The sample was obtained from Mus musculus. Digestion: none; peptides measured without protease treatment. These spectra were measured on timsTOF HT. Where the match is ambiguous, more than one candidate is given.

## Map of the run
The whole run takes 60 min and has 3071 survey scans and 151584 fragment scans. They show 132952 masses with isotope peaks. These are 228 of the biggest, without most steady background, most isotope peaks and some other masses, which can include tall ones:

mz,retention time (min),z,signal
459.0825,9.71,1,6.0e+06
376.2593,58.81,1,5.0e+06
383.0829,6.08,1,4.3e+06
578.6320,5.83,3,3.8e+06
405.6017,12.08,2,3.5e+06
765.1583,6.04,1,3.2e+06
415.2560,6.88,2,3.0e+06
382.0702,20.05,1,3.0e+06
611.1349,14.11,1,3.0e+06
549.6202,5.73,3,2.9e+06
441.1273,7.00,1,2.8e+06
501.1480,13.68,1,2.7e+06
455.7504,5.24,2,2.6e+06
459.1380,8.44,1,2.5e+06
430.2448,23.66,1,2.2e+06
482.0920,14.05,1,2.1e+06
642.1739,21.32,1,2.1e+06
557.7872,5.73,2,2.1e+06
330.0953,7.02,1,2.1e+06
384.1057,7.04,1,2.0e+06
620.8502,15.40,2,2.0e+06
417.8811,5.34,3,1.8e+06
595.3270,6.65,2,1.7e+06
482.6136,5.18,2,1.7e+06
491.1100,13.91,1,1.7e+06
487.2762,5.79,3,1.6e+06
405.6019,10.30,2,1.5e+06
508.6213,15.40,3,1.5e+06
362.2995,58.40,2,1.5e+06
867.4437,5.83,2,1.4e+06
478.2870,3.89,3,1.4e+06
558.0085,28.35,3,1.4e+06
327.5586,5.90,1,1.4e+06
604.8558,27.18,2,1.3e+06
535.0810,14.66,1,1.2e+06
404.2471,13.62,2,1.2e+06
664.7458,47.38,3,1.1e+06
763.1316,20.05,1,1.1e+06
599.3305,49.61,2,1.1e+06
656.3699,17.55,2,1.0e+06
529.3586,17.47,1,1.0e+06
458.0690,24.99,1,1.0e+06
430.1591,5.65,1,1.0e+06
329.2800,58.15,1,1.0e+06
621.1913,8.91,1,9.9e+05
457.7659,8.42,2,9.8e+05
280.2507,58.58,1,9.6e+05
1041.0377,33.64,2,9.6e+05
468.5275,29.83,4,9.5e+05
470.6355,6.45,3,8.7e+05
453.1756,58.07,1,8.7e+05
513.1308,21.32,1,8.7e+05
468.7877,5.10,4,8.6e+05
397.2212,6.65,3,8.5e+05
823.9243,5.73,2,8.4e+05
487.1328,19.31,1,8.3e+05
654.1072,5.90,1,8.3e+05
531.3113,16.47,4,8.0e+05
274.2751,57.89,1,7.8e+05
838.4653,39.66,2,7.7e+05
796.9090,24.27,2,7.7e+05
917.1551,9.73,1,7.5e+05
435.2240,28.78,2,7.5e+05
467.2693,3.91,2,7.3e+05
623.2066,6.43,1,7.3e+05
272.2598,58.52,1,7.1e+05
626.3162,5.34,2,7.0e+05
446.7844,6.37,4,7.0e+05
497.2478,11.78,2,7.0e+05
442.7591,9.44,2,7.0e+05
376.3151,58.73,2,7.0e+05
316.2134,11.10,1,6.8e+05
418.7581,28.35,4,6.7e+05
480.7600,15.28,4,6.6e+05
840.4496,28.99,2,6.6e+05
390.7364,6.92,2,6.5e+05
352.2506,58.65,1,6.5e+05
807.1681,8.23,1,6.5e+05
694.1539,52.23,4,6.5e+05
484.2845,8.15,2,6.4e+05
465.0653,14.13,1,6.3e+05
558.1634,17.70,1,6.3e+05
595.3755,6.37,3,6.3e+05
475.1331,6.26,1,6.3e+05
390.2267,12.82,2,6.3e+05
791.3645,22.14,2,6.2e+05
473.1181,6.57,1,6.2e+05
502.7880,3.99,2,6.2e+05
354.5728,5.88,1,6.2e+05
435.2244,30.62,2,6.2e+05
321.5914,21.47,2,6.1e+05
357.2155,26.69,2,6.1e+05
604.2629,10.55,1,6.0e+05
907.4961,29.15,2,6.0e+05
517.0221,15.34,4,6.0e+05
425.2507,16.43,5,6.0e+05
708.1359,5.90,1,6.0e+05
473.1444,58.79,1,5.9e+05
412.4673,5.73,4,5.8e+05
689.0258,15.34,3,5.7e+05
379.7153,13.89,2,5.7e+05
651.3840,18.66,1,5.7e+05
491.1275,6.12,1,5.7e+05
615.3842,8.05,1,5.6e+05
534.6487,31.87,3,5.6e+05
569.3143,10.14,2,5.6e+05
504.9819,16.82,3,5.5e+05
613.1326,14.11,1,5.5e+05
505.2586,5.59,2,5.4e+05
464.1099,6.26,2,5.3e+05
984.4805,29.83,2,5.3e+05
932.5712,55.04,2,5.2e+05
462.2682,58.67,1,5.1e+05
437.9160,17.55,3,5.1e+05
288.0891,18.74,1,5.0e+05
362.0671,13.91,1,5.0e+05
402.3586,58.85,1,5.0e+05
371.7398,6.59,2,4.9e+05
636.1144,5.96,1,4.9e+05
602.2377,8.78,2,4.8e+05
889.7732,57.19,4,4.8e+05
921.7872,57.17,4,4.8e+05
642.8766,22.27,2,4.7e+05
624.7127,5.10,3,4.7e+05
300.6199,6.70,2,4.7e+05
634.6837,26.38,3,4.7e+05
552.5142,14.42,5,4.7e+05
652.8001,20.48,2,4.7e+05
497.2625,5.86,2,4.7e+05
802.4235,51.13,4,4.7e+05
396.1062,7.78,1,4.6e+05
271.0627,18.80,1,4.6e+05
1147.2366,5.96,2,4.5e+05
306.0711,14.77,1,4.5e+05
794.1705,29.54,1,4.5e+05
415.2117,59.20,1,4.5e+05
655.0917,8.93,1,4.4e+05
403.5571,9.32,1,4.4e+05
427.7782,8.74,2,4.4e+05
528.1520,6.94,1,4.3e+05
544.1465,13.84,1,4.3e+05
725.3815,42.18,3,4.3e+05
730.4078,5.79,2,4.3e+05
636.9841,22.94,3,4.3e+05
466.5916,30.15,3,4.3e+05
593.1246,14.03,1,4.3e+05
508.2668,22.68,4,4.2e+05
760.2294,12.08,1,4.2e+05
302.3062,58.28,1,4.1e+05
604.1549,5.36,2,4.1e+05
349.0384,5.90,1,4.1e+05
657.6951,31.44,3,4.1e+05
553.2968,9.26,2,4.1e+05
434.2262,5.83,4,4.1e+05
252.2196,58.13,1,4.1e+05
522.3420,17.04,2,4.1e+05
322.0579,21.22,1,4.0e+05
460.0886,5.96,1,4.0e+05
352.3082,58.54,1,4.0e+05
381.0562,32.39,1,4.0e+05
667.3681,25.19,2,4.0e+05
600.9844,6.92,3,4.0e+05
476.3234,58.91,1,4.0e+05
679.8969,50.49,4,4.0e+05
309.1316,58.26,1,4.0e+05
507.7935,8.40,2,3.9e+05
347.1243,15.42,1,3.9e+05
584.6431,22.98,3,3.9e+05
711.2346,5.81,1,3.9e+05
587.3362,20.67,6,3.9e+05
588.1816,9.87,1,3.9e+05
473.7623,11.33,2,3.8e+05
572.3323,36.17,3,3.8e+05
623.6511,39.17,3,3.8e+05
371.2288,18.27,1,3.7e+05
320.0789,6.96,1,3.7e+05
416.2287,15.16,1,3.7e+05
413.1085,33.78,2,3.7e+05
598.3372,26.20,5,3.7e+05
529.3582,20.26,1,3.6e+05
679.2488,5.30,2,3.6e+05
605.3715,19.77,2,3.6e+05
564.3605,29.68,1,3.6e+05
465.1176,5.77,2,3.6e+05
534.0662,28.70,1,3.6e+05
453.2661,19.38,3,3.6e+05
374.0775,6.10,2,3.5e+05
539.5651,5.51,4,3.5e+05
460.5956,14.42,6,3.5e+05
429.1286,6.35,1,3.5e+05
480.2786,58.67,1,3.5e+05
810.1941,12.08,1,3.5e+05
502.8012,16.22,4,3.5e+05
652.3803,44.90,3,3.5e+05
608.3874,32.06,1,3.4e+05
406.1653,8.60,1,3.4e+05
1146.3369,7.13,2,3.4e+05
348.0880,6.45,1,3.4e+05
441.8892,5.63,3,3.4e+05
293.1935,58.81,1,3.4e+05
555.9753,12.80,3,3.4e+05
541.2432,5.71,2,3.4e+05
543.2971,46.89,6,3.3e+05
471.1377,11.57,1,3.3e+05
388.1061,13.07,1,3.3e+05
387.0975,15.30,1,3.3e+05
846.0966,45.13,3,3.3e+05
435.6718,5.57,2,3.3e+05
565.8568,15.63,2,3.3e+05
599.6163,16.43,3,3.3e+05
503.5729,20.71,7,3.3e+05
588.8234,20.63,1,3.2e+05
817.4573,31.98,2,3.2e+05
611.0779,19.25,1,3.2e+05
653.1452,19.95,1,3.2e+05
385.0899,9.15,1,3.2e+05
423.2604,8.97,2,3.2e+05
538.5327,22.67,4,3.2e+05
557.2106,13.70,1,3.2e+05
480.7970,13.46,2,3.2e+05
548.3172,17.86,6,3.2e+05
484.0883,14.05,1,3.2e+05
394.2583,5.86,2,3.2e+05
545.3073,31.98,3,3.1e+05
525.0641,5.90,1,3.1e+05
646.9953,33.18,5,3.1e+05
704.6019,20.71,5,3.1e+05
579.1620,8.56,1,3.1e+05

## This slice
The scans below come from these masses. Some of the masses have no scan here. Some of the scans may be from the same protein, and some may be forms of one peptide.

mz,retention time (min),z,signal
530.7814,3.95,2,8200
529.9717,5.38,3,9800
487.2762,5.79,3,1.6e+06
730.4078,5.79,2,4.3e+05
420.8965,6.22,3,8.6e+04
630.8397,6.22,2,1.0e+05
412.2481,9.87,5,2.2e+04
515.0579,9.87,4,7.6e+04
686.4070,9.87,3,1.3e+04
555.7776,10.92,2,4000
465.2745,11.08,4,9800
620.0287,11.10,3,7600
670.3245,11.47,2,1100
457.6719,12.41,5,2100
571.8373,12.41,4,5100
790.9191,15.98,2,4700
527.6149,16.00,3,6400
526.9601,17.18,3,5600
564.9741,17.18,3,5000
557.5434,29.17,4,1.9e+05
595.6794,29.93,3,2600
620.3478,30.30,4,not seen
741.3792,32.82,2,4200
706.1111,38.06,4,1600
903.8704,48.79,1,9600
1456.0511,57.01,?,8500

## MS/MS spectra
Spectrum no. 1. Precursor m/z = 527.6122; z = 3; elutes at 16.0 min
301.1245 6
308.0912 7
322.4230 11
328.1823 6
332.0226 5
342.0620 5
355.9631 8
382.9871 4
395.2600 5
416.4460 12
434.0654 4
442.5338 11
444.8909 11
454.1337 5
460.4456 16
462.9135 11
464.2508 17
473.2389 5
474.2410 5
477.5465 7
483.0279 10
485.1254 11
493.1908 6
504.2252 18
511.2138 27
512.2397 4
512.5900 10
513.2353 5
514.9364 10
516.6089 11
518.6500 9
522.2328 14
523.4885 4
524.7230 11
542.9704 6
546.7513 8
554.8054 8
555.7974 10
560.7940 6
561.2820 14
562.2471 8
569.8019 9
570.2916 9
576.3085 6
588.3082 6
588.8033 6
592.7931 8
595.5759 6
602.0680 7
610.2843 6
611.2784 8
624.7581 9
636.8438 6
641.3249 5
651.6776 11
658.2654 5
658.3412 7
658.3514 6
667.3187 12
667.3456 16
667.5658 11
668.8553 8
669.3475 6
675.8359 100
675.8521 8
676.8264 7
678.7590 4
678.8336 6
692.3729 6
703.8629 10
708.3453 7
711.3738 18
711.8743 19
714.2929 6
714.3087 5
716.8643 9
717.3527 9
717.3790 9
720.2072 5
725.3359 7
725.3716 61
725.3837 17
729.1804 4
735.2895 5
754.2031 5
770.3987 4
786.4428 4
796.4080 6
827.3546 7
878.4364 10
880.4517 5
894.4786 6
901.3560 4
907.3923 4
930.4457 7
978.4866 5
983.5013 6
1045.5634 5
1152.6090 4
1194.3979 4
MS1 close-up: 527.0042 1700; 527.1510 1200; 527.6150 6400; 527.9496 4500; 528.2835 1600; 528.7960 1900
Candidates, best first:
1. KTQDPAKAPNSPDVL | 0.90
Protein: Argininosuccinate synthase (Ass1, P16460)
Matched peaks:
y3-18	328.1823
b4	473.2389
internal PNSPD	511.2138
y11(2+)	554.8054
b11-18(2+)	560.7940
b11-17(2+)	561.2820
b11(2+)	569.8019
b5	570.2916
internal PNSPDV	610.2843
b6	641.3249
b13-17(2+)	667.3187
y13-18(2+)	667.3456
b13(2+)	675.8359
b14-17(2+)	716.8643
b14(2+)	725.3716

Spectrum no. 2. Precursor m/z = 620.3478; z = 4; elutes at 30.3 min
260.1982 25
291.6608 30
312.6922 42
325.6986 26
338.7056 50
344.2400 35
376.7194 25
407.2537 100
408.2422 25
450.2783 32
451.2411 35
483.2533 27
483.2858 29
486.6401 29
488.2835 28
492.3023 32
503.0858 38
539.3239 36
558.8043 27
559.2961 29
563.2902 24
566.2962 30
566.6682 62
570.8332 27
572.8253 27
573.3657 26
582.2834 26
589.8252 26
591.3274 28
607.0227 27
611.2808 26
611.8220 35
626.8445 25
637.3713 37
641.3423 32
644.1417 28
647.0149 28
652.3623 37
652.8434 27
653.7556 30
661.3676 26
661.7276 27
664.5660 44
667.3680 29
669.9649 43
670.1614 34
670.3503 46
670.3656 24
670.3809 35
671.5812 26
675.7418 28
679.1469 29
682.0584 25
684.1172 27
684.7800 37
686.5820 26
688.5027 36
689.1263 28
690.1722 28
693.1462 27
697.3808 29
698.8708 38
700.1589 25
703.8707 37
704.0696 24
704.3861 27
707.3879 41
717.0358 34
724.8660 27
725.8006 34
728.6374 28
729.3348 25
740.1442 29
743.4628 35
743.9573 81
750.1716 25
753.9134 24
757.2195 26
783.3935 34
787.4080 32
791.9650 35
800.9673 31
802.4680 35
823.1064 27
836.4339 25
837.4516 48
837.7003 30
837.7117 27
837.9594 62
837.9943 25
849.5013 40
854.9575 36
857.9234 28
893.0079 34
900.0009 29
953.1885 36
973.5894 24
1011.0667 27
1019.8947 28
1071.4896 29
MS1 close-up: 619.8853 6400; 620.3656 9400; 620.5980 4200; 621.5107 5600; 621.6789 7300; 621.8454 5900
Candidates, best first:
1. DPAKAPNSPDVLEIEFKKGVPVK | 0.90
Protein: Argininosuccinate synthase (Ass1, P16460)
Matched peaks:
b5	483.2533
b6-17	563.2902
y15(3+)	566.6682
y11(2+)	637.3713
y13(2+)	743.4628
y14-18(2+)	791.9650
y14(2+)	800.9673
y15(2+)	849.5013
y16(2+)	893.0079

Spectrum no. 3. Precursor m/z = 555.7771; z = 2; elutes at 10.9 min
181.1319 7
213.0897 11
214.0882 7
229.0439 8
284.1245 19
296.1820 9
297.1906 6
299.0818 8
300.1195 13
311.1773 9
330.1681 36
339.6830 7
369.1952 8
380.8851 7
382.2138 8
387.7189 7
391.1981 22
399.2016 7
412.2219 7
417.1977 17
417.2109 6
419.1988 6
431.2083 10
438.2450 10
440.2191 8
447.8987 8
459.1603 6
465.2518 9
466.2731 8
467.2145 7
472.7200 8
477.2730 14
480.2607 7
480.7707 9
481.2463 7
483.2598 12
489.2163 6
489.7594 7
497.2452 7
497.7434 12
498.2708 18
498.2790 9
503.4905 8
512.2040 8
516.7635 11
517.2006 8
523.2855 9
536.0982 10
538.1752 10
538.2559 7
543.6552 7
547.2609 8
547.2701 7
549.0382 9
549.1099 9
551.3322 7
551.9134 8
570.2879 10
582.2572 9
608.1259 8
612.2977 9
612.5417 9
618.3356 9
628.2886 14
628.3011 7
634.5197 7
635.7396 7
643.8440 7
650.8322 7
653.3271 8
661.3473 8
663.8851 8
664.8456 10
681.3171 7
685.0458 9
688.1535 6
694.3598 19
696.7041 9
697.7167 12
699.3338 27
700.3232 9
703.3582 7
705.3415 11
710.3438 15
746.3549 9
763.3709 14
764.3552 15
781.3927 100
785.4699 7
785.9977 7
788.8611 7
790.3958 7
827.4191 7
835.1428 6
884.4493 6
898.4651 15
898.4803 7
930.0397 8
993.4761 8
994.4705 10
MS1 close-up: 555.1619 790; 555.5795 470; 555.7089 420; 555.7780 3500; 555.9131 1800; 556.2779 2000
Candidates, best first:
1. DPAKAPNSPDV | 0.99
Protein: Argininosuccinate synthase (Ass1, P16460)
Matched peaks:
b2	213.0897
b3	284.1245
internal SPD	300.1195
y3	330.1681
b8(2+)	391.1981
b4	412.2219
y4	417.1977
b9-17(2+)	431.2083
b5-18	465.2518
b5	483.2598
y10-17(2+)	489.7594
b10(2+)	497.2452
y10(2+)	498.2708
precursor-17(2+)	547.2609
y6	628.2886
y7-18	681.3171
b7	694.3598
y7	699.3338
b8-18	763.3709
b8-17	764.3552
b8	781.3927
y8	827.4191
y9	898.4651
b10	993.4761

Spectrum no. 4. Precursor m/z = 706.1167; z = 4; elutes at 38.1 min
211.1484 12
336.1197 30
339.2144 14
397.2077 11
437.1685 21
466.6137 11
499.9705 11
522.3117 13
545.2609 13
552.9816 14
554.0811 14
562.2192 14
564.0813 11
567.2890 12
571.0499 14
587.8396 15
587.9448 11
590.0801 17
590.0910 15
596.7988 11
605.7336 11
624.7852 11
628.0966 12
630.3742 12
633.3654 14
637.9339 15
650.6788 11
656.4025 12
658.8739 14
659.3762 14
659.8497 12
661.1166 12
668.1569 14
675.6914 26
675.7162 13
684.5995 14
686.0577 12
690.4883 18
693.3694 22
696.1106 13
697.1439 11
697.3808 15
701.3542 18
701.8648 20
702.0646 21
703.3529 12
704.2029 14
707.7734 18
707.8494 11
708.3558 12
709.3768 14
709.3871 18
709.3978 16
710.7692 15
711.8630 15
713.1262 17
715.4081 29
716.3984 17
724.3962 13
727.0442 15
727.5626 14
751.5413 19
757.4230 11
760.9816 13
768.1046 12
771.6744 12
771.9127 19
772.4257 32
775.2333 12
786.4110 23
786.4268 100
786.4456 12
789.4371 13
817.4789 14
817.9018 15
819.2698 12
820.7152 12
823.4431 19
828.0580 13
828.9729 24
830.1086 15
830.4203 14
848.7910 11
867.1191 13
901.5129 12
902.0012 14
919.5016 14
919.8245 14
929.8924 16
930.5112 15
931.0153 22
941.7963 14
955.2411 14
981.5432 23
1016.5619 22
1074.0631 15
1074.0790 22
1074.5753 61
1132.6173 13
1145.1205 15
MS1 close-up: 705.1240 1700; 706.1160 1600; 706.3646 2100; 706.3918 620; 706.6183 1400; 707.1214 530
Candidates, best first:
1. GDYEPIDATGFININSLRLKEYHR | 0.90
Protein: Argininosuccinate synthase (Ass1, P16460)
Matched peaks:
b3	336.1197
b5	562.2192
precursor-17(4+)	701.8648
y20(3+)	786.4268
y14(2+)	902.0012
y15(2+)	930.5112
y15(2+) iso1	931.0153
y17(2+)	1016.5619
y18(2+)	1074.0790

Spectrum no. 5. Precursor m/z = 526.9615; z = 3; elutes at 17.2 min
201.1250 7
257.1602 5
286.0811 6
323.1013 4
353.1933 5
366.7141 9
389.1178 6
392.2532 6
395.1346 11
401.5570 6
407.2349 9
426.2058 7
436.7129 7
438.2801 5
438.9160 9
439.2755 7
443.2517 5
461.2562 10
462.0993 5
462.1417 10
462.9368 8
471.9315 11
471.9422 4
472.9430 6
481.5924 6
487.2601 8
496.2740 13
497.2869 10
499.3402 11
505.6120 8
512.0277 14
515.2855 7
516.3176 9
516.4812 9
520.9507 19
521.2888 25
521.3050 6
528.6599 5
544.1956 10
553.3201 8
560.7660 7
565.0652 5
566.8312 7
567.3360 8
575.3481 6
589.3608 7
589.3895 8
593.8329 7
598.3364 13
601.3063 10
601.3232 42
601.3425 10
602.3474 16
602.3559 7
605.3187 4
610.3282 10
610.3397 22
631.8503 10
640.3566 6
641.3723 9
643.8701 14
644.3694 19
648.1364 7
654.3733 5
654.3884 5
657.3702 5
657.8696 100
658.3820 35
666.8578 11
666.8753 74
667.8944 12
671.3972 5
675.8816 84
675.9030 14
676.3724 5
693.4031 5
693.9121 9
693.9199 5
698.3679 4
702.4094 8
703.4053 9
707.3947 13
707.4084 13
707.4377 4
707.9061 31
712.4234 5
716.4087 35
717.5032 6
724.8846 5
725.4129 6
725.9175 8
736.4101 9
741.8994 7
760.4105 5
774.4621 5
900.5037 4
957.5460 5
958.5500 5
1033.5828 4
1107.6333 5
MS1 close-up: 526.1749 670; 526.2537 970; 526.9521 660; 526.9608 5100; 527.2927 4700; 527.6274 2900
Candidates, best first:
1. EVAGKHGVGRIDIVE | 0.99
Protein: Argininosuccinate synthase (Ass1, P16460)
Matched peaks:
a2	201.1250
internal AGK	257.1602
b10(2+)	496.2740
precursor-18(3+)	520.9507
precursor-17(3+)	521.2888
b12-18(2+)	601.3232
b12(2+)	610.3282
y12-17(2+)	631.8503
y12(2+)	640.3566
b13-18(2+)	657.8696
b13(2+)	666.8753
y13(2+)	675.8816
b14-18(2+)	707.4084
b14-17(2+)	707.9061
b14(2+)	716.4087
y14(2+)	725.4129
y14(2+) iso1	725.9175
b8-18	760.4105
y8	900.5037
y9	957.5460
y9 iso1	958.5500

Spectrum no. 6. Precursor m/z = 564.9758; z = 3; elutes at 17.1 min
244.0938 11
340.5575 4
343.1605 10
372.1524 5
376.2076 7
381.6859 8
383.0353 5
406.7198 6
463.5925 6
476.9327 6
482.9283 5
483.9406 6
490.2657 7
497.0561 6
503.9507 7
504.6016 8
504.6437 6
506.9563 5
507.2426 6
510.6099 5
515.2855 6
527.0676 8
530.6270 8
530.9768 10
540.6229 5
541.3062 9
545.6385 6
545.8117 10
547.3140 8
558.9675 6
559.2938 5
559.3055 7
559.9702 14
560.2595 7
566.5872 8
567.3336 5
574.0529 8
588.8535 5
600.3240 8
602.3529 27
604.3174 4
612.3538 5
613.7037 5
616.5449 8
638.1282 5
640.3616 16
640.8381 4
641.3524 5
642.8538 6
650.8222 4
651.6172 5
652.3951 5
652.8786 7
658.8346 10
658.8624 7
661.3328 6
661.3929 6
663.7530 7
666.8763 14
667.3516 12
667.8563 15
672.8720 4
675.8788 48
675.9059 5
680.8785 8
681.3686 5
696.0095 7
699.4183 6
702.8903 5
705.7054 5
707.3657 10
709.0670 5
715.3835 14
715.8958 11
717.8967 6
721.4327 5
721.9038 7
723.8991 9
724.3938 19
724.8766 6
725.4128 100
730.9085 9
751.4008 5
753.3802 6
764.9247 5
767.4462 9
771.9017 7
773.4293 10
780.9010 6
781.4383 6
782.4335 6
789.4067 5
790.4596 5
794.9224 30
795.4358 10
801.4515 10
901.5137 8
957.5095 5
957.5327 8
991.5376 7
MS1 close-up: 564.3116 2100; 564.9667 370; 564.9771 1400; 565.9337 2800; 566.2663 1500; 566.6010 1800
Against scan 5, this peptide measures about 114.04 Da heavier. The peaks in common include scan 5's y9, y12(2+), y13(2+) and y14(2+). Moved by the same mass, divided by the ion's charge: that scan's b12(2+) to 667.3516 (b13(2+) here), b13(2+) to 723.8991 (b14(2+) here), b14(2+) to 773.4293 (b15(2+) here).
Candidates, best first:
1. NEVAGKHGVGRIDIVE | 0.99
Protein: Argininosuccinate synthase (Ass1, P16460)
Matched peaks:
b2	244.0938
b3	343.1605
y14(3+)	483.9406
precursor-18(3+)	558.9675
precursor-17(3+)	559.2938
precursor-18(3+) iso1	559.3055
y12(2+)	640.3616
b13-17(2+)	658.8346
y13-18(2+)	666.8763
b13(2+)	667.3516
b13(2+) iso1	667.8563
y13(2+)	675.8788
b14-17(2+)	715.3835
b14(2+)	723.8991
y14(2+)	725.4128
b15-17(2+)	764.9247
b15(2+)	773.4293
y7	801.4515
y9	957.5327

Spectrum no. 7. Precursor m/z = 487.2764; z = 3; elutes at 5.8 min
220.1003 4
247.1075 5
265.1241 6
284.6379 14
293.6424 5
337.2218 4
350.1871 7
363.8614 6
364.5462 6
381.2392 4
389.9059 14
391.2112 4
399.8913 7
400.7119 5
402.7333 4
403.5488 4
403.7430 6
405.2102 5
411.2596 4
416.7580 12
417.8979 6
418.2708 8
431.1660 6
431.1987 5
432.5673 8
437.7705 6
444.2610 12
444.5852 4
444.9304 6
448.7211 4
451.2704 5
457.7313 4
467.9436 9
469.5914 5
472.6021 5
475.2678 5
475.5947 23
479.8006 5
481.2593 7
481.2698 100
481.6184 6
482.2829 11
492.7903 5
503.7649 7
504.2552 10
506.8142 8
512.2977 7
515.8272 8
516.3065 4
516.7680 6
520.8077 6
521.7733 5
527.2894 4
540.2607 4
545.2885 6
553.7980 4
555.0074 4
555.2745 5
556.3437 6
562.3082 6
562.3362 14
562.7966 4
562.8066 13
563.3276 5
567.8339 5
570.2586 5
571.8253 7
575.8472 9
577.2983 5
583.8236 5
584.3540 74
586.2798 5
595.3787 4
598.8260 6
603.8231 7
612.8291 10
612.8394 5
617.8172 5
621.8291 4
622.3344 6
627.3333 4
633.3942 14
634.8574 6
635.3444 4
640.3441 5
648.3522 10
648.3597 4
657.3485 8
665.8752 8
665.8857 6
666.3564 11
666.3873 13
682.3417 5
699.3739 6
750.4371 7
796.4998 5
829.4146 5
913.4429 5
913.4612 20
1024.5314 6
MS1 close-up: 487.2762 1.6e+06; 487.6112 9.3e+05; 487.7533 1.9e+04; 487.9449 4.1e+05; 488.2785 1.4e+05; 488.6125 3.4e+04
Candidates, best first:
1. EYHRLQSKVTAK | 0.99
Protein: Argininosuccinate synthase (Ass1, P16460)
Matched peaks:
b4-18(2+)	284.6379
b4(2+)	293.6424
b5(2+)	350.1871
y10(3+)	389.9059
b6-18(2+)	405.2102
y4	418.2708
y8(2+)	437.7705
y11(3+)	444.2610
b7-18(2+)	448.7211
b7(2+)	457.7313
precursor-18(3+)	481.2698
y9-18(2+)	506.8142
y9(2+)	515.8272
b8(2+)	521.7733
b9-18(2+)	562.3082
b9-17(2+)	562.7966
y10-17(2+)	575.8472
y10(2+)	584.3540
b4	586.2798
b10-18(2+)	612.8291
b10(2+)	621.8291
b10(2+) iso1	622.3344
y6	633.3942
b11-18(2+)	648.3522
b11(2+)	657.3485
y11(2+)	665.8857
b5-17	682.3417
b8-18	1024.5314

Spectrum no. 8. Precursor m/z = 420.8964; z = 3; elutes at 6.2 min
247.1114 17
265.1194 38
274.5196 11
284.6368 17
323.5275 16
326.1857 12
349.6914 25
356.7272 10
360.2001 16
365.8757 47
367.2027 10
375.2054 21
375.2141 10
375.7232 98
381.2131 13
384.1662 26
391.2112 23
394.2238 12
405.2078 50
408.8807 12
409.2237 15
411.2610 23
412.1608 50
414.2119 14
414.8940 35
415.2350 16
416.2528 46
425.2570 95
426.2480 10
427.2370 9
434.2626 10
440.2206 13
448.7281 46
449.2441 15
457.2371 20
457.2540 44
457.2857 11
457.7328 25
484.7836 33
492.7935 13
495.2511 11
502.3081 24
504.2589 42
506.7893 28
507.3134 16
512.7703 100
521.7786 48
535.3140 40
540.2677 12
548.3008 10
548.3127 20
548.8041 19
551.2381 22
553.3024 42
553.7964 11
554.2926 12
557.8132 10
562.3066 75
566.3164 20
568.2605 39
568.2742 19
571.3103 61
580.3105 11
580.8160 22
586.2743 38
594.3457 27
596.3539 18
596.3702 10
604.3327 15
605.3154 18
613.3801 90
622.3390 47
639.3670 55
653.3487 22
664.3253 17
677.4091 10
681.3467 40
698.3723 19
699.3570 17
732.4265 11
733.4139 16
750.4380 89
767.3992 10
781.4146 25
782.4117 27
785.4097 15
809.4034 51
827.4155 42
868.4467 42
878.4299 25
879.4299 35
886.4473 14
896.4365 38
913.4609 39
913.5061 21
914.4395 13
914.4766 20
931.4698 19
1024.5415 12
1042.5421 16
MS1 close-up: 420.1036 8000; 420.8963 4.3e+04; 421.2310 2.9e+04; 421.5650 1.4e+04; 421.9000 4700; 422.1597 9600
Relative to scan 7, this peptide measures about 199.14 Da lighter. The peaks in common include that scan's b4, b7(2+) and b8(2+). Moved by the same mass, divided by the ion's charge: that scan's y6 to 434.2626 (y4 here), y9(2+) to 416.2528 (y7(2+) here), y10(2+) to 484.7836 (y8(2+) here), y10(3+) to 323.5275 (y8(3+) here), y11(2+) to 566.3164 (y9(2+) here).
Candidates, best first:
1. EYHRLQSKVT | 0.99
Protein: Argininosuccinate synthase (Ass1, P16460)
Matched peaks:
a2	265.1194
b4-18(2+)	284.6368
y8(3+)	323.5275
b6-18(2+)	405.2078
b3-18	412.1608
b6(2+)	414.2119
precursor-18(3+)	414.8940
y7(2+)	416.2528
y4	434.2626
b7-18(2+)	448.7281
b7(2+)	457.7328
y8(2+)	484.7836
b8-18(2+)	512.7703
b8(2+)	521.7786
b9-18(2+)	562.3066
y9(2+)	566.3164
b4-18	568.2605
b9(2+)	571.3103
b4	586.2743
b5-18	681.3467
b5	699.3570
b6-18	809.4034
b6	827.4155
a7	886.4473
b7-18	896.4365
b7	914.4395
b8-18	1024.5415
b8	1042.5421

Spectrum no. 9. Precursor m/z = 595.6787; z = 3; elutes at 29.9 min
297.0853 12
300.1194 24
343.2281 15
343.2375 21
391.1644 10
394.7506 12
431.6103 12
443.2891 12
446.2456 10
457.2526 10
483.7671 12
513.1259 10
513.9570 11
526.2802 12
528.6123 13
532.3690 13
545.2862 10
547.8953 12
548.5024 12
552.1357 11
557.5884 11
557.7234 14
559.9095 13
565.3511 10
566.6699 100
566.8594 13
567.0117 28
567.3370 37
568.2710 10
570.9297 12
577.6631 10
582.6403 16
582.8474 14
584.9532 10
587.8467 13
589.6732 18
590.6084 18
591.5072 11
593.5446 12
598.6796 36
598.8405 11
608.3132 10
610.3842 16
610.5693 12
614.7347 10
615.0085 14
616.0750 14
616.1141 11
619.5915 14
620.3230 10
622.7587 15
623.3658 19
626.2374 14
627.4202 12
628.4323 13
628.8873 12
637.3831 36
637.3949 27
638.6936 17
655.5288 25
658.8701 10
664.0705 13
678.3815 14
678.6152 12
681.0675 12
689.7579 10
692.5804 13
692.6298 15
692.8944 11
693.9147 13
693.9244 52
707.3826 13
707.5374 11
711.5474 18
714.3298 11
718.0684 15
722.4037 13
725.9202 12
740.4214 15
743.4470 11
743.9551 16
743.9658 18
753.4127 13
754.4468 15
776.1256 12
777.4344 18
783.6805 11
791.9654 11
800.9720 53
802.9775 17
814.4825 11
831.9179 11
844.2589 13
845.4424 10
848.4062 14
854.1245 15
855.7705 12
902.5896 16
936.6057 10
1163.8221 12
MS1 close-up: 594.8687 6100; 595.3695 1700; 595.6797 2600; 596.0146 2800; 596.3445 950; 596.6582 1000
Against scan 2, this peptide measures about 693.35 Da lighter. Shared peaks include that scan's y11(2+), y13(2+), y14(2+) and y15(3+).
Candidates, best first:
1. SPDVLEIEFKKGVPVK | 0.90
Protein: Argininosuccinate synthase (Ass1, P16460)
Matched peaks:
b3	300.1194
y3	343.2375
y8-17(2+)	443.2891
y15(3+)	566.6699
precursor-18(3+)	589.6732
y6	627.4202
y11(2+)	637.3831
y12(2+)	693.9244
y13(2+)	743.4470
y13(2+) iso1	743.9551
y14-18(2+)	791.9654
y14(2+)	800.9720
y8	902.5896

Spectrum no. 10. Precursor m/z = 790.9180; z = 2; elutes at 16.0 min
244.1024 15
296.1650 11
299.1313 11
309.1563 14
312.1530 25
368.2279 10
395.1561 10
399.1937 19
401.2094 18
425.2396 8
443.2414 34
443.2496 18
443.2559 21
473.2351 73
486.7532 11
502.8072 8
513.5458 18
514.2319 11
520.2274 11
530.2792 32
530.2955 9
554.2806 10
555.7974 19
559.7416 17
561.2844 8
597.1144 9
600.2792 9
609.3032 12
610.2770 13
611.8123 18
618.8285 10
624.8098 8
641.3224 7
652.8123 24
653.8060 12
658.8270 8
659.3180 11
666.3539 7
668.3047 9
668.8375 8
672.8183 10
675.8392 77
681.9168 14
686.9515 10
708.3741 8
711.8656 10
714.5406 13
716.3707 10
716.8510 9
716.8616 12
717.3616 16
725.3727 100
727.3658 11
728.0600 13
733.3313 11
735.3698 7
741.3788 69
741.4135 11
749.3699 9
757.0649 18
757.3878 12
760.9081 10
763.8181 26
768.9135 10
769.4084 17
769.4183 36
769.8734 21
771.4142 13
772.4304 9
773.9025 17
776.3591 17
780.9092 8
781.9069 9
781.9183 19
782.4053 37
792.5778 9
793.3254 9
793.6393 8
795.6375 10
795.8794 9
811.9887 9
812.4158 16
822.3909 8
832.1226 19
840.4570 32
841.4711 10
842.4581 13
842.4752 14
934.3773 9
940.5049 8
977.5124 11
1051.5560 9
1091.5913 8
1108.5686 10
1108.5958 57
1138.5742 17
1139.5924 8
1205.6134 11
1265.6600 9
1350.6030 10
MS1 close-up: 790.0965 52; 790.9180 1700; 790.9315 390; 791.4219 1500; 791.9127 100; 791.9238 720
Same neutral mass as scan 1, at another charge and at about the same time. The peaks in common include scan 1's b4, b6, b13(2+) and b14(2+).
Candidates, best first:
1. KTQDPAKAPNSPDVL | 0.99
Protein: Argininosuccinate synthase (Ass1, P16460)
Matched peaks:
internal PDV	312.1530
internal PAKA	368.2279
y4-18	425.2396
y4	443.2496
b4	473.2351
y5	530.2792
b11-17(2+)	561.2844
b6	641.3224
b13(2+)	675.8392
b14-18(2+)	716.3707
b14-17(2+)	716.8616
b14-17(2+) iso1	717.3616
b14(2+)	725.3727
y7	741.3788
b7	769.4183
precursor-18(2+)	781.9069
precursor-17(2+)	782.4053
y8	812.4158
b8	840.4570
y9	940.5049
b10	1051.5560
y11-17	1091.5913
y11	1108.5958
b11	1138.5742
y12-18	1205.6134

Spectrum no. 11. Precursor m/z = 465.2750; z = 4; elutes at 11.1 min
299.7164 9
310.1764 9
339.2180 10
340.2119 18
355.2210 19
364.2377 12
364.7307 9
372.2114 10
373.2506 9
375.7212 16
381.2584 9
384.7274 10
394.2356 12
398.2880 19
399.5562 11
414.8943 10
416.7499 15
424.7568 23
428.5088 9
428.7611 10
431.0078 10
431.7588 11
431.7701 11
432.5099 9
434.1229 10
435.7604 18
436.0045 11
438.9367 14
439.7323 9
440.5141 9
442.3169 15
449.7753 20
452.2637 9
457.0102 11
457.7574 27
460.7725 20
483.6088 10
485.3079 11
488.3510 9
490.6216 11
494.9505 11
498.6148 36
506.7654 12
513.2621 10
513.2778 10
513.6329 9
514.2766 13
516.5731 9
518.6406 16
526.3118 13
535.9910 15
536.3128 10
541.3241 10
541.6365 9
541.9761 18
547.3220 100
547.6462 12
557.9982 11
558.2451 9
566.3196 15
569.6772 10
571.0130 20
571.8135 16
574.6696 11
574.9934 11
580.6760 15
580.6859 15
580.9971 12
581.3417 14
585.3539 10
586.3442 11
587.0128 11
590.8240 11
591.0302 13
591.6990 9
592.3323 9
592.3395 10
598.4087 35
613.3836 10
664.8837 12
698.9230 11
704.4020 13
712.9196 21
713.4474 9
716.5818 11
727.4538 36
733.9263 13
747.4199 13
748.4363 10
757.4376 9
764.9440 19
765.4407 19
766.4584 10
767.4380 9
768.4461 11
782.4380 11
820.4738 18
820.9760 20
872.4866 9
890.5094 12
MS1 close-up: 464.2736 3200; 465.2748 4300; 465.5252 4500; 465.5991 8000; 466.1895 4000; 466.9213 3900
Compared with scan 8, the neutral mass is about 597.40 Da heavier. The peaks in common include scan 8's y9(2+). Moved by the same mass, divided by the ion's charge: scan 8's b6(2+) to 712.9196 (b11(2+) here), b8(2+) to 820.4738 (b13(2+) here).
Candidates, best first:
1. SLRLKEYHRLQSKVT | 0.90
Protein: Argininosuccinate synthase (Ass1, P16460)
Matched peaks:
b3-18	339.2180
b6-18(2+)	355.2210
internal RLK	398.2880
precursor-18(4+)	460.7725
b13(3+)	547.3220
y9(2+)	566.3196
y14(3+)	591.0302
b9(2+)	592.3395
b5	598.4087
b11-17(2+)	704.4020
b11(2+)	712.9196
b6	727.4538
b12-18(2+)	747.4199
b13(2+)	820.4738
y13-17(2+)	820.9760
b7-18	872.4866
b7	890.5094

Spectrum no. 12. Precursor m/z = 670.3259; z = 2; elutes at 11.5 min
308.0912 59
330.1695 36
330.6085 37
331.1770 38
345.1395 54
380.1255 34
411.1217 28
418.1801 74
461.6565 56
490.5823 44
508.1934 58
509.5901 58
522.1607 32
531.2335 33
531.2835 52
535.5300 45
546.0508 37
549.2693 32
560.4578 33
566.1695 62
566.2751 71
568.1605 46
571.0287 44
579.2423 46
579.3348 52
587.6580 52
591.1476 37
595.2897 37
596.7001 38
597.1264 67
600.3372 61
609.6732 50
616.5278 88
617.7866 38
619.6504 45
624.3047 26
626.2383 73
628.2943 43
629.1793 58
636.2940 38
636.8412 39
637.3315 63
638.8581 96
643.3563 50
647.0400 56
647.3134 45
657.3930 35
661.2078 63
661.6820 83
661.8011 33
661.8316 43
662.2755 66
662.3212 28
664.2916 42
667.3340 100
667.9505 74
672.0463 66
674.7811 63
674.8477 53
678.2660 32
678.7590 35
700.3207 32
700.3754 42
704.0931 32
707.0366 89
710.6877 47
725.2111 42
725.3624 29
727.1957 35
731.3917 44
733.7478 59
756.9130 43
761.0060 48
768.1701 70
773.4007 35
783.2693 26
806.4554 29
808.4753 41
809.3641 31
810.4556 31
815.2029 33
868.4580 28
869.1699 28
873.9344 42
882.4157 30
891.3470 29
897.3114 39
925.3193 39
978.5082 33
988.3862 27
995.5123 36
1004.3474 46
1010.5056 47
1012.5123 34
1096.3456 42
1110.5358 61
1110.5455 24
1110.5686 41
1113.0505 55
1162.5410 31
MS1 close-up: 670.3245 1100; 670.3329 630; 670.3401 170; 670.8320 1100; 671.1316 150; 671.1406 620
Relative to scan 3, the neutral mass is about 229.10 Da heavier. The peaks in common include that scan's y3 and y6. Moved by the same mass: scan 3's b8 to 1010.5056 (b10 here).
Candidates, best first:
1. TQDPAKAPNSPDV | 0.85
Protein: Argininosuccinate synthase (Ass1, P16460)
Matched peaks:
y3	330.1695
b3	345.1395
y5	531.2335
b6-17	624.3047
y6	628.2943
y10-17	978.5082
y10	995.5123
b10	1010.5056
y11	1110.5455

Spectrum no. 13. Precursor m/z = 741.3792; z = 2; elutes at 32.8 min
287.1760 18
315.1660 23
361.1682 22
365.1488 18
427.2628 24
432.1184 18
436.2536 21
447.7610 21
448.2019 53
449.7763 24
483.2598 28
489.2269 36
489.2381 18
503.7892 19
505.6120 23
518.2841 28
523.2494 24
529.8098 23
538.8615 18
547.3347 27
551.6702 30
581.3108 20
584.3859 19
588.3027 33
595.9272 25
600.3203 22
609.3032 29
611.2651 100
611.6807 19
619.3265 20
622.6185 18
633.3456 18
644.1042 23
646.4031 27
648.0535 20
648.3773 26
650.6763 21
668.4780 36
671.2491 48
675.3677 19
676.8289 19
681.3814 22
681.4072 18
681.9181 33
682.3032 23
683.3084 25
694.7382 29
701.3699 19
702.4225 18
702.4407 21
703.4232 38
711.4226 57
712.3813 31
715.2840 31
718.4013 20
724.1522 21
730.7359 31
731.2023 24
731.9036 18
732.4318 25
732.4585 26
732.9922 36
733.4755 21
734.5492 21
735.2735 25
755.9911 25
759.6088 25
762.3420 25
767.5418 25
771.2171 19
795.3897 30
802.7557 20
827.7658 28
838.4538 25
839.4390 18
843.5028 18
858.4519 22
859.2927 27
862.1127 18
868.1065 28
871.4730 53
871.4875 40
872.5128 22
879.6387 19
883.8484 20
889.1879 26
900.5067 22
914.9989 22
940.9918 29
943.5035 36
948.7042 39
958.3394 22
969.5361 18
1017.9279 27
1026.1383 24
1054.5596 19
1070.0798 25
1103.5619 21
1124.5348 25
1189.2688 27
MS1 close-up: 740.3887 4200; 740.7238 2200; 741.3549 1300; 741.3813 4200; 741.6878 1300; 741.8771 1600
Candidates, best first:
1. (+42.01)-SSKGSVVLAYSGGLD | 0.99
Protein: Argininosuccinate synthase (Ass1, P16460)
Matched peaks:
y4	361.1682
b9(2+)	436.2536
y5	448.2019
b5	489.2269
b6	588.3027
b13-18(2+)	609.3032
y6	611.2651
y13(2+)	633.3456
y7	682.3032
y8	795.3897
b9	871.4875
b11-18	1103.5619

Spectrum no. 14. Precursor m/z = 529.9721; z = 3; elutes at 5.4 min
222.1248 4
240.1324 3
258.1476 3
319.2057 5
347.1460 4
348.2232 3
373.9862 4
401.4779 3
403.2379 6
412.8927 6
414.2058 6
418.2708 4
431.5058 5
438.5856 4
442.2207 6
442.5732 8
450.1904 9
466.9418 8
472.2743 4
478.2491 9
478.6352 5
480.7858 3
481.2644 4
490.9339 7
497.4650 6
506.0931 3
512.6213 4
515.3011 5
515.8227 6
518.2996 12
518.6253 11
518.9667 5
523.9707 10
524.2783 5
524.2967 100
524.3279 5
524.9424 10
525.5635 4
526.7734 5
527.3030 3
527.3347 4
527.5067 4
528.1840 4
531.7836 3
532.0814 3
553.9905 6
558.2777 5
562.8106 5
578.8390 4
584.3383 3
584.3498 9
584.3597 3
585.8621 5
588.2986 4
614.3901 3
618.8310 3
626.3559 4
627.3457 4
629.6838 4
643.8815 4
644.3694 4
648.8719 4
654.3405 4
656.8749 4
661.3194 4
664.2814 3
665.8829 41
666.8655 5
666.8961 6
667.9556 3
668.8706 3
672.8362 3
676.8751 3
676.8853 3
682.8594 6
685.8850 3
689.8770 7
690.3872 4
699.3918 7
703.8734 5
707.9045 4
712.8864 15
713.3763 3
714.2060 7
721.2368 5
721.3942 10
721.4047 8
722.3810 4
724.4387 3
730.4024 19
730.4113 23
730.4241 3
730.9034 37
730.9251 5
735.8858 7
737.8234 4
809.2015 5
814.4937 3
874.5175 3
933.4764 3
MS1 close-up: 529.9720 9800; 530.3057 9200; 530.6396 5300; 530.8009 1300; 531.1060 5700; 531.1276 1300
Compared with scan 7, this peptide measures about 128.09 Da heavier. Shared peaks include that scan's y4, y9(2+), y10(2+) and y11(2+). Moved by the same mass, divided by the ion's charge: that scan's b10(2+) to 685.8850 (b11(2+) here), b11(2+) to 721.3942 (b12(2+) here).
Candidates, best first:
1. KEYHRLQSKVTAK | 0.99
Protein: Argininosuccinate synthase (Ass1, P16460)
Matched peaks:
b2-18	240.1324
b2	258.1476
y4	418.2708
y9(2+)	515.8227
precursor-18(3+)	523.9707
precursor-17(3+)	524.2967
b4	558.2777
y10(2+)	584.3498
b10-18(2+)	626.3559
y11-18(2+)	656.8749
y11(2+)	665.8829
b11-18(2+)	676.8751
b11(2+)	685.8850
b12-17(2+)	712.8864
b12(2+)	721.3942
y12(2+)	730.4024

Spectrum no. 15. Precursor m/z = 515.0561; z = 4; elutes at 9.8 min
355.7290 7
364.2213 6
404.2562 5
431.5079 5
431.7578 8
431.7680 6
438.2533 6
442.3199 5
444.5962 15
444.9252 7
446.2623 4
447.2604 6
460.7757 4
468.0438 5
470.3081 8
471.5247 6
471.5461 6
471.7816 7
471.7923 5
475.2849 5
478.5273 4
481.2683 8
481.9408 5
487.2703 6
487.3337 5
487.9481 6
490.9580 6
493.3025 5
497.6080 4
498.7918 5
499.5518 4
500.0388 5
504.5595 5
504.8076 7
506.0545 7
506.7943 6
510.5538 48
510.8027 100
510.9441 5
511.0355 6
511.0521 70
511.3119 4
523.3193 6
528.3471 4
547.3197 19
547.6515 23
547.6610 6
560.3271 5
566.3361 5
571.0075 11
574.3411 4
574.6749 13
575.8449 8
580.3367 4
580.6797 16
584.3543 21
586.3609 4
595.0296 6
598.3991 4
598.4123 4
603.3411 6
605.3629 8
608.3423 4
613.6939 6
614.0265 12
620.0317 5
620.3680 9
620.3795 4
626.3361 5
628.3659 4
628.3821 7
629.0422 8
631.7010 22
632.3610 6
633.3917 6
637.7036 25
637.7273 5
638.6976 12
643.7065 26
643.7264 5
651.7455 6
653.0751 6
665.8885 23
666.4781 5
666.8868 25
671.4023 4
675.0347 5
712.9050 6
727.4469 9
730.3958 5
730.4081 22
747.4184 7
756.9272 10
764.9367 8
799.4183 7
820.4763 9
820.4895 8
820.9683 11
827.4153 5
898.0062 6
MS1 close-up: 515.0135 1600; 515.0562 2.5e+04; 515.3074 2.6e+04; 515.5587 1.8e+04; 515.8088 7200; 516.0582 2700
Against scan 11, this peptide measures about 199.12 Da heavier. The peaks in common include scan 11's b5, b6, b11(2+), b13(2+) and b13(3+). Moved by the same mass, divided by the ion's charge: scan 11's y9(2+) to 665.8885 (y11(2+) here).
Candidates, best first:
1. SLRLKEYHRLQSKVTAK | 0.99
Protein: Argininosuccinate synthase (Ass1, P16460)
Matched peaks:
b6(2+)	364.2213
b4	470.3081
y12(3+)	487.2703
precursor-18(4+)	510.5538
precursor-17(4+)	510.8027
precursor-17(4+) iso1	511.0521
y5-18	528.3471
b13(3+)	547.3197
b13(3+) iso1	547.6515
y10-17(2+)	575.8449
b14(3+)	580.3367
y10(2+)	584.3543
b5	598.3991
b15(3+)	614.0265
y6	633.3917
b16(3+)	637.7036
y11(2+)	665.8885
b11(2+)	712.9050
b6	727.4469
y12(2+)	730.4081
b12-18(2+)	747.4184
b13(2+)	820.4763

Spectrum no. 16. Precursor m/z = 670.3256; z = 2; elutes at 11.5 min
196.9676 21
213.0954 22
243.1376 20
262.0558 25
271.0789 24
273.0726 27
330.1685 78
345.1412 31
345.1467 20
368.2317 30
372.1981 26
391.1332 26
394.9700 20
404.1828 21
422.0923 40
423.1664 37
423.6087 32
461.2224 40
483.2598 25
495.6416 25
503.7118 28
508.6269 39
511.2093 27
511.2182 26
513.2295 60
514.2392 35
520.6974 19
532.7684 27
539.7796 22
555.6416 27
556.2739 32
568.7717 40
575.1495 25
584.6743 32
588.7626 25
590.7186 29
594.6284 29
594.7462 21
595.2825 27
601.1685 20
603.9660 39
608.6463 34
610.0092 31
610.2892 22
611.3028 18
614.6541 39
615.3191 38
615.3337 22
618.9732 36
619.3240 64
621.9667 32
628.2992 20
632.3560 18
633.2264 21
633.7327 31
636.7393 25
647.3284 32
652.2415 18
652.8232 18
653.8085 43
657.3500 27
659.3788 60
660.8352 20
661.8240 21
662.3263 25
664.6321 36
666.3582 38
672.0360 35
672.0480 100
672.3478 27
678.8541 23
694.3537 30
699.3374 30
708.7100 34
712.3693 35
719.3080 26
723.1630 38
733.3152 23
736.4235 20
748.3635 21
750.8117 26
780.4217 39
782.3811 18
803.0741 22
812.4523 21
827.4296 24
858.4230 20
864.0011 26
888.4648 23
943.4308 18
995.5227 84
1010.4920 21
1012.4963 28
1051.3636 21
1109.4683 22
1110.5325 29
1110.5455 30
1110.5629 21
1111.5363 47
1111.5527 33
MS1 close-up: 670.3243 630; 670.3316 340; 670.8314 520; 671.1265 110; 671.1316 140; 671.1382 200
The same precursor as scan 12 and at about the same time. Recurring here: scan 12's b3, b10, y3, y6, y10 and y11.
Candidates, best first:
1. TQDPAKAPNSPDV | 0.99
Protein: Argininosuccinate synthase (Ass1, P16460)
Matched peaks:
y3	330.1685
b3	345.1412
b5	513.2295
y6-18	610.2892
y12-17(2+)	611.3028
y6	628.2992
precursor-17(2+)	661.8240
precursor-17(2+) iso1	662.3263
b7-18	694.3537
y7	699.3374
b7	712.3693
y8	827.4296
y10	995.5227
b10	1010.4920
y11	1110.5455
y11 iso1	1111.5527

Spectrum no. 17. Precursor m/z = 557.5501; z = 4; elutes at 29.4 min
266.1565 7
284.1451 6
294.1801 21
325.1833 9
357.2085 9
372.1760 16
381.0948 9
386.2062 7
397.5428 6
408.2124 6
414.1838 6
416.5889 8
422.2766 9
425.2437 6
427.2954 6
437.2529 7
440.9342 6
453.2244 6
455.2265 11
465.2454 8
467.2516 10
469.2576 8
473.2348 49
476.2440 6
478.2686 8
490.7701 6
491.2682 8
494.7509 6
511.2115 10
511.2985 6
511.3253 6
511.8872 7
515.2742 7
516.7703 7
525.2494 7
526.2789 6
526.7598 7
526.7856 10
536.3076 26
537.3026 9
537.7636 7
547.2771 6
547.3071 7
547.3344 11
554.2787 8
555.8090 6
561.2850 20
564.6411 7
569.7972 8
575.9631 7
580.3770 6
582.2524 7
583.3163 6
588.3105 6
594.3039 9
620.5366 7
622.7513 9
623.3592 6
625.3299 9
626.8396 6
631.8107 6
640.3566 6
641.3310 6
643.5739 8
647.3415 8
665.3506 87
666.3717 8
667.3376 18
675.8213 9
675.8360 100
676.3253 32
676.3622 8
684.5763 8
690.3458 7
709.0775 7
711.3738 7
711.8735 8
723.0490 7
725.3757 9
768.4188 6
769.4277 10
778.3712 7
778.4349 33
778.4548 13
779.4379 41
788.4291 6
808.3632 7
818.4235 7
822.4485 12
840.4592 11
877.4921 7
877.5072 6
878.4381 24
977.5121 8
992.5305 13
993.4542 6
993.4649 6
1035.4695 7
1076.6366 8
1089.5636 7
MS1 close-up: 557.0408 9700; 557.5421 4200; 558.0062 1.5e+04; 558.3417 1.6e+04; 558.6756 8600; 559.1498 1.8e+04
Compared with scan 10, this peptide measures about 646.35 Da heavier. Shared peaks include scan 10's b4, b6, b7, b8, b13(2+) and b14(2+).
Candidates, best first:
1. KTQDPAKAPNSPDVLEIEFK | 0.99
Protein: Argininosuccinate synthase (Ass1, P16460)
Matched peaks:
y2	294.1801
internal EIE	372.1760
b4-18	455.2265
b9(2+)	469.2576
b4	473.2348
internal PNSPD	511.2115
b10(2+)	526.2789
y4	536.3076
internal PDVLE	554.2787
b11-17(2+)	561.2850
b11(2+)	569.7972
b6	641.3310
y5-18	647.3415
y5	665.3506
b13(2+)	675.8360
b14(2+)	725.3757
b7	769.4277
y6	778.4349
b8-18	822.4485
b8	840.4592
y7	877.5072
y8	992.5305

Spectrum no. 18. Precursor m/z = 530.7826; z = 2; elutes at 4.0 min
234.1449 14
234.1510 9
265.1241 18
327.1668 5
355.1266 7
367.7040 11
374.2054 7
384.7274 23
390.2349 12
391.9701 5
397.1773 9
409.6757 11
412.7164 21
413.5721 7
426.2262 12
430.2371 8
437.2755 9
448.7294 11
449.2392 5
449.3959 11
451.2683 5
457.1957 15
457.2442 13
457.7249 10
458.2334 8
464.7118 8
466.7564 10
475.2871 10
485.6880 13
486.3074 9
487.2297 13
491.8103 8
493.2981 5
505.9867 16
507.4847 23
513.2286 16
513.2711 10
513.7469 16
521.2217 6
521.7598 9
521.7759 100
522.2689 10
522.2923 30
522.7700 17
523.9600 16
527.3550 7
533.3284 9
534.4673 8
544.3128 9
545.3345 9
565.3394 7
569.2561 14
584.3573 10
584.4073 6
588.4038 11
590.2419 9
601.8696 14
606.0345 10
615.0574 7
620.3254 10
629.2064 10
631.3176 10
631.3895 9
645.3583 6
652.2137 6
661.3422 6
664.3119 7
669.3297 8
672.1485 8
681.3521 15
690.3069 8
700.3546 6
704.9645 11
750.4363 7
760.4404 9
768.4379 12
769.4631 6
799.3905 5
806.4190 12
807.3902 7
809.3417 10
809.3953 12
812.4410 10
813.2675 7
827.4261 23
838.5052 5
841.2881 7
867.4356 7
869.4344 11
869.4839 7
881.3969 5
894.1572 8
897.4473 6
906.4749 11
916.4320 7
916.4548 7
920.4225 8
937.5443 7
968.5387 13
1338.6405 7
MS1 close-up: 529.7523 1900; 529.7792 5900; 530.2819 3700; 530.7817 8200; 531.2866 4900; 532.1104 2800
Against scan 8, this peptide measures about 200.12 Da lighter. Shared peaks include that scan's b7(2+). Shifted by that mass, divided by the ion's charge: scan 8's y4 to 234.1449 (y2 here), y8(2+) to 384.7274 (y6(2+) here).
Candidates, best first:
1. EYHRLQSK | 0.99
Protein: Argininosuccinate synthase (Ass1, P16460)
Matched peaks:
y2	234.1449
y6(2+)	384.7274
b7(2+)	457.7249
y4	475.2871
precursor-18(2+)	521.7759
precursor-17(2+)	522.2689
y5	631.3895
b5-18	681.3521
y6-18	750.4363

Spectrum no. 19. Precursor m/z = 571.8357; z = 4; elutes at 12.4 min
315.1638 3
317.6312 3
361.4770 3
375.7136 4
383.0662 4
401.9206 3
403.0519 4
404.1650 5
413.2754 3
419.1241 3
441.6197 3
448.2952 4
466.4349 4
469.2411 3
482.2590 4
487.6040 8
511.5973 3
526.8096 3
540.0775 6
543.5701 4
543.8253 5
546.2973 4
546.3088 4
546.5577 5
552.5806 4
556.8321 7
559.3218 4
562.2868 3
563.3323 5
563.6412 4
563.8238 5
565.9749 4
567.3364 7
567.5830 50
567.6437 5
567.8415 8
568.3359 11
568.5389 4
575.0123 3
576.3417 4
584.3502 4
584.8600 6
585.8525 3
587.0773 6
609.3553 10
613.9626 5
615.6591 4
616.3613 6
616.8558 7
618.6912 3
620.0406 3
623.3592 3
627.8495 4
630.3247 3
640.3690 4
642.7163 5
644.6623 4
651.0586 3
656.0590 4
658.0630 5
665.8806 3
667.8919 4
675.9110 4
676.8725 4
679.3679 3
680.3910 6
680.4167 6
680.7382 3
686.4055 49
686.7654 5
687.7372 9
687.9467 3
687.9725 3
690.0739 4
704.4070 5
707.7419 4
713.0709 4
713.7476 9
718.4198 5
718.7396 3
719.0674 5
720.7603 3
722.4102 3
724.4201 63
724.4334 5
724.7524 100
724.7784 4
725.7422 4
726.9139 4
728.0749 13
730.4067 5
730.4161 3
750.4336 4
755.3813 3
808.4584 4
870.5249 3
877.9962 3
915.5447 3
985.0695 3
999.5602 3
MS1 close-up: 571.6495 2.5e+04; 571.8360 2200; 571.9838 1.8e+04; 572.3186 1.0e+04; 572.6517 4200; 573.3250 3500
Candidates, best first:
1. INSLRLKEYHRLQSKVTAK | 0.98
Protein: Argininosuccinate synthase (Ass1, P16460)
Matched peaks:
b3	315.1638
b7(2+)	413.2754
y18(4+)	543.5701
y18(4+) iso1	543.8253
b9(2+)	559.3218
precursor-18(4+)	567.3364
precursor-17(4+)	567.5830
b5	584.3502
y6-17	616.3613
b10(2+)	627.8495
b16(3+)	656.0590
y11(2+)	665.8806
b6-17	680.4167
y17(3+)	686.4055
y18(3+)	724.4201
y18(3+) iso1	724.7524
y12(2+)	730.4067

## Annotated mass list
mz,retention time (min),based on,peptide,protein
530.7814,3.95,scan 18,EYHRLQSK,Ass1
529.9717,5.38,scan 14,KEYHRLQSKVTAK,Ass1
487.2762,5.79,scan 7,EYHRLQSKVTAK,Ass1
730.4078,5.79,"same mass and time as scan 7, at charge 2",EYHRLQSKVTAK,Ass1
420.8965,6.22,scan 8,EYHRLQSKVT,Ass1
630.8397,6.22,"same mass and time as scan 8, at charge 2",EYHRLQSKVT,Ass1
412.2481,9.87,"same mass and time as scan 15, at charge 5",SLRLKEYHRLQSKVTAK,Ass1
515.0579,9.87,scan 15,SLRLKEYHRLQSKVTAK,Ass1
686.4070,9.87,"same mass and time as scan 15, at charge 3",SLRLKEYHRLQSKVTAK,Ass1
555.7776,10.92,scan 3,DPAKAPNSPDV,Ass1
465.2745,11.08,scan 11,SLRLKEYHRLQSKVT,Ass1
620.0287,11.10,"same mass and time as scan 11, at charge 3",SLRLKEYHRLQSKVT,Ass1
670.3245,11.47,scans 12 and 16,TQDPAKAPNSPDV,Ass1
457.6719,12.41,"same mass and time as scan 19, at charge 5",INSLRLKEYHRLQSKVTAK,Ass1
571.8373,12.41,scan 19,INSLRLKEYHRLQSKVTAK,Ass1
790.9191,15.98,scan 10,KTQDPAKAPNSPDVL,Ass1
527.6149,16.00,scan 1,KTQDPAKAPNSPDVL,Ass1
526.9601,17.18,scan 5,EVAGKHGVGRIDIVE,Ass1
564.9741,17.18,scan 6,NEVAGKHGVGRIDIVE,Ass1
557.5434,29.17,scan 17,KTQDPAKAPNSPDVLEIEFK,Ass1
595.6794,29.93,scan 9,SPDVLEIEFKKGVPVK,Ass1
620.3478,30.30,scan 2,DPAKAPNSPDVLEIEFKKGVPVK,Ass1
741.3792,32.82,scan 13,(+42.01)-SSKGSVVLAYSGGLD,Ass1
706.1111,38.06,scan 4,GDYEPIDATGFININSLRLKEYHR,Ass1
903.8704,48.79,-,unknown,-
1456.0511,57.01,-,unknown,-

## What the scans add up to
- Scans 1, 2, 3, 4, 5, 6, 7, 8, 9, 10, 11, 12, 13, 14, 15, 16, 17, 18 and 19: 17 peptides of Argininosuccinate synthase (Ass1, P16460). These scans cover residues 2-16, 209-234, 255-270 and 381-412 of its 412 residues.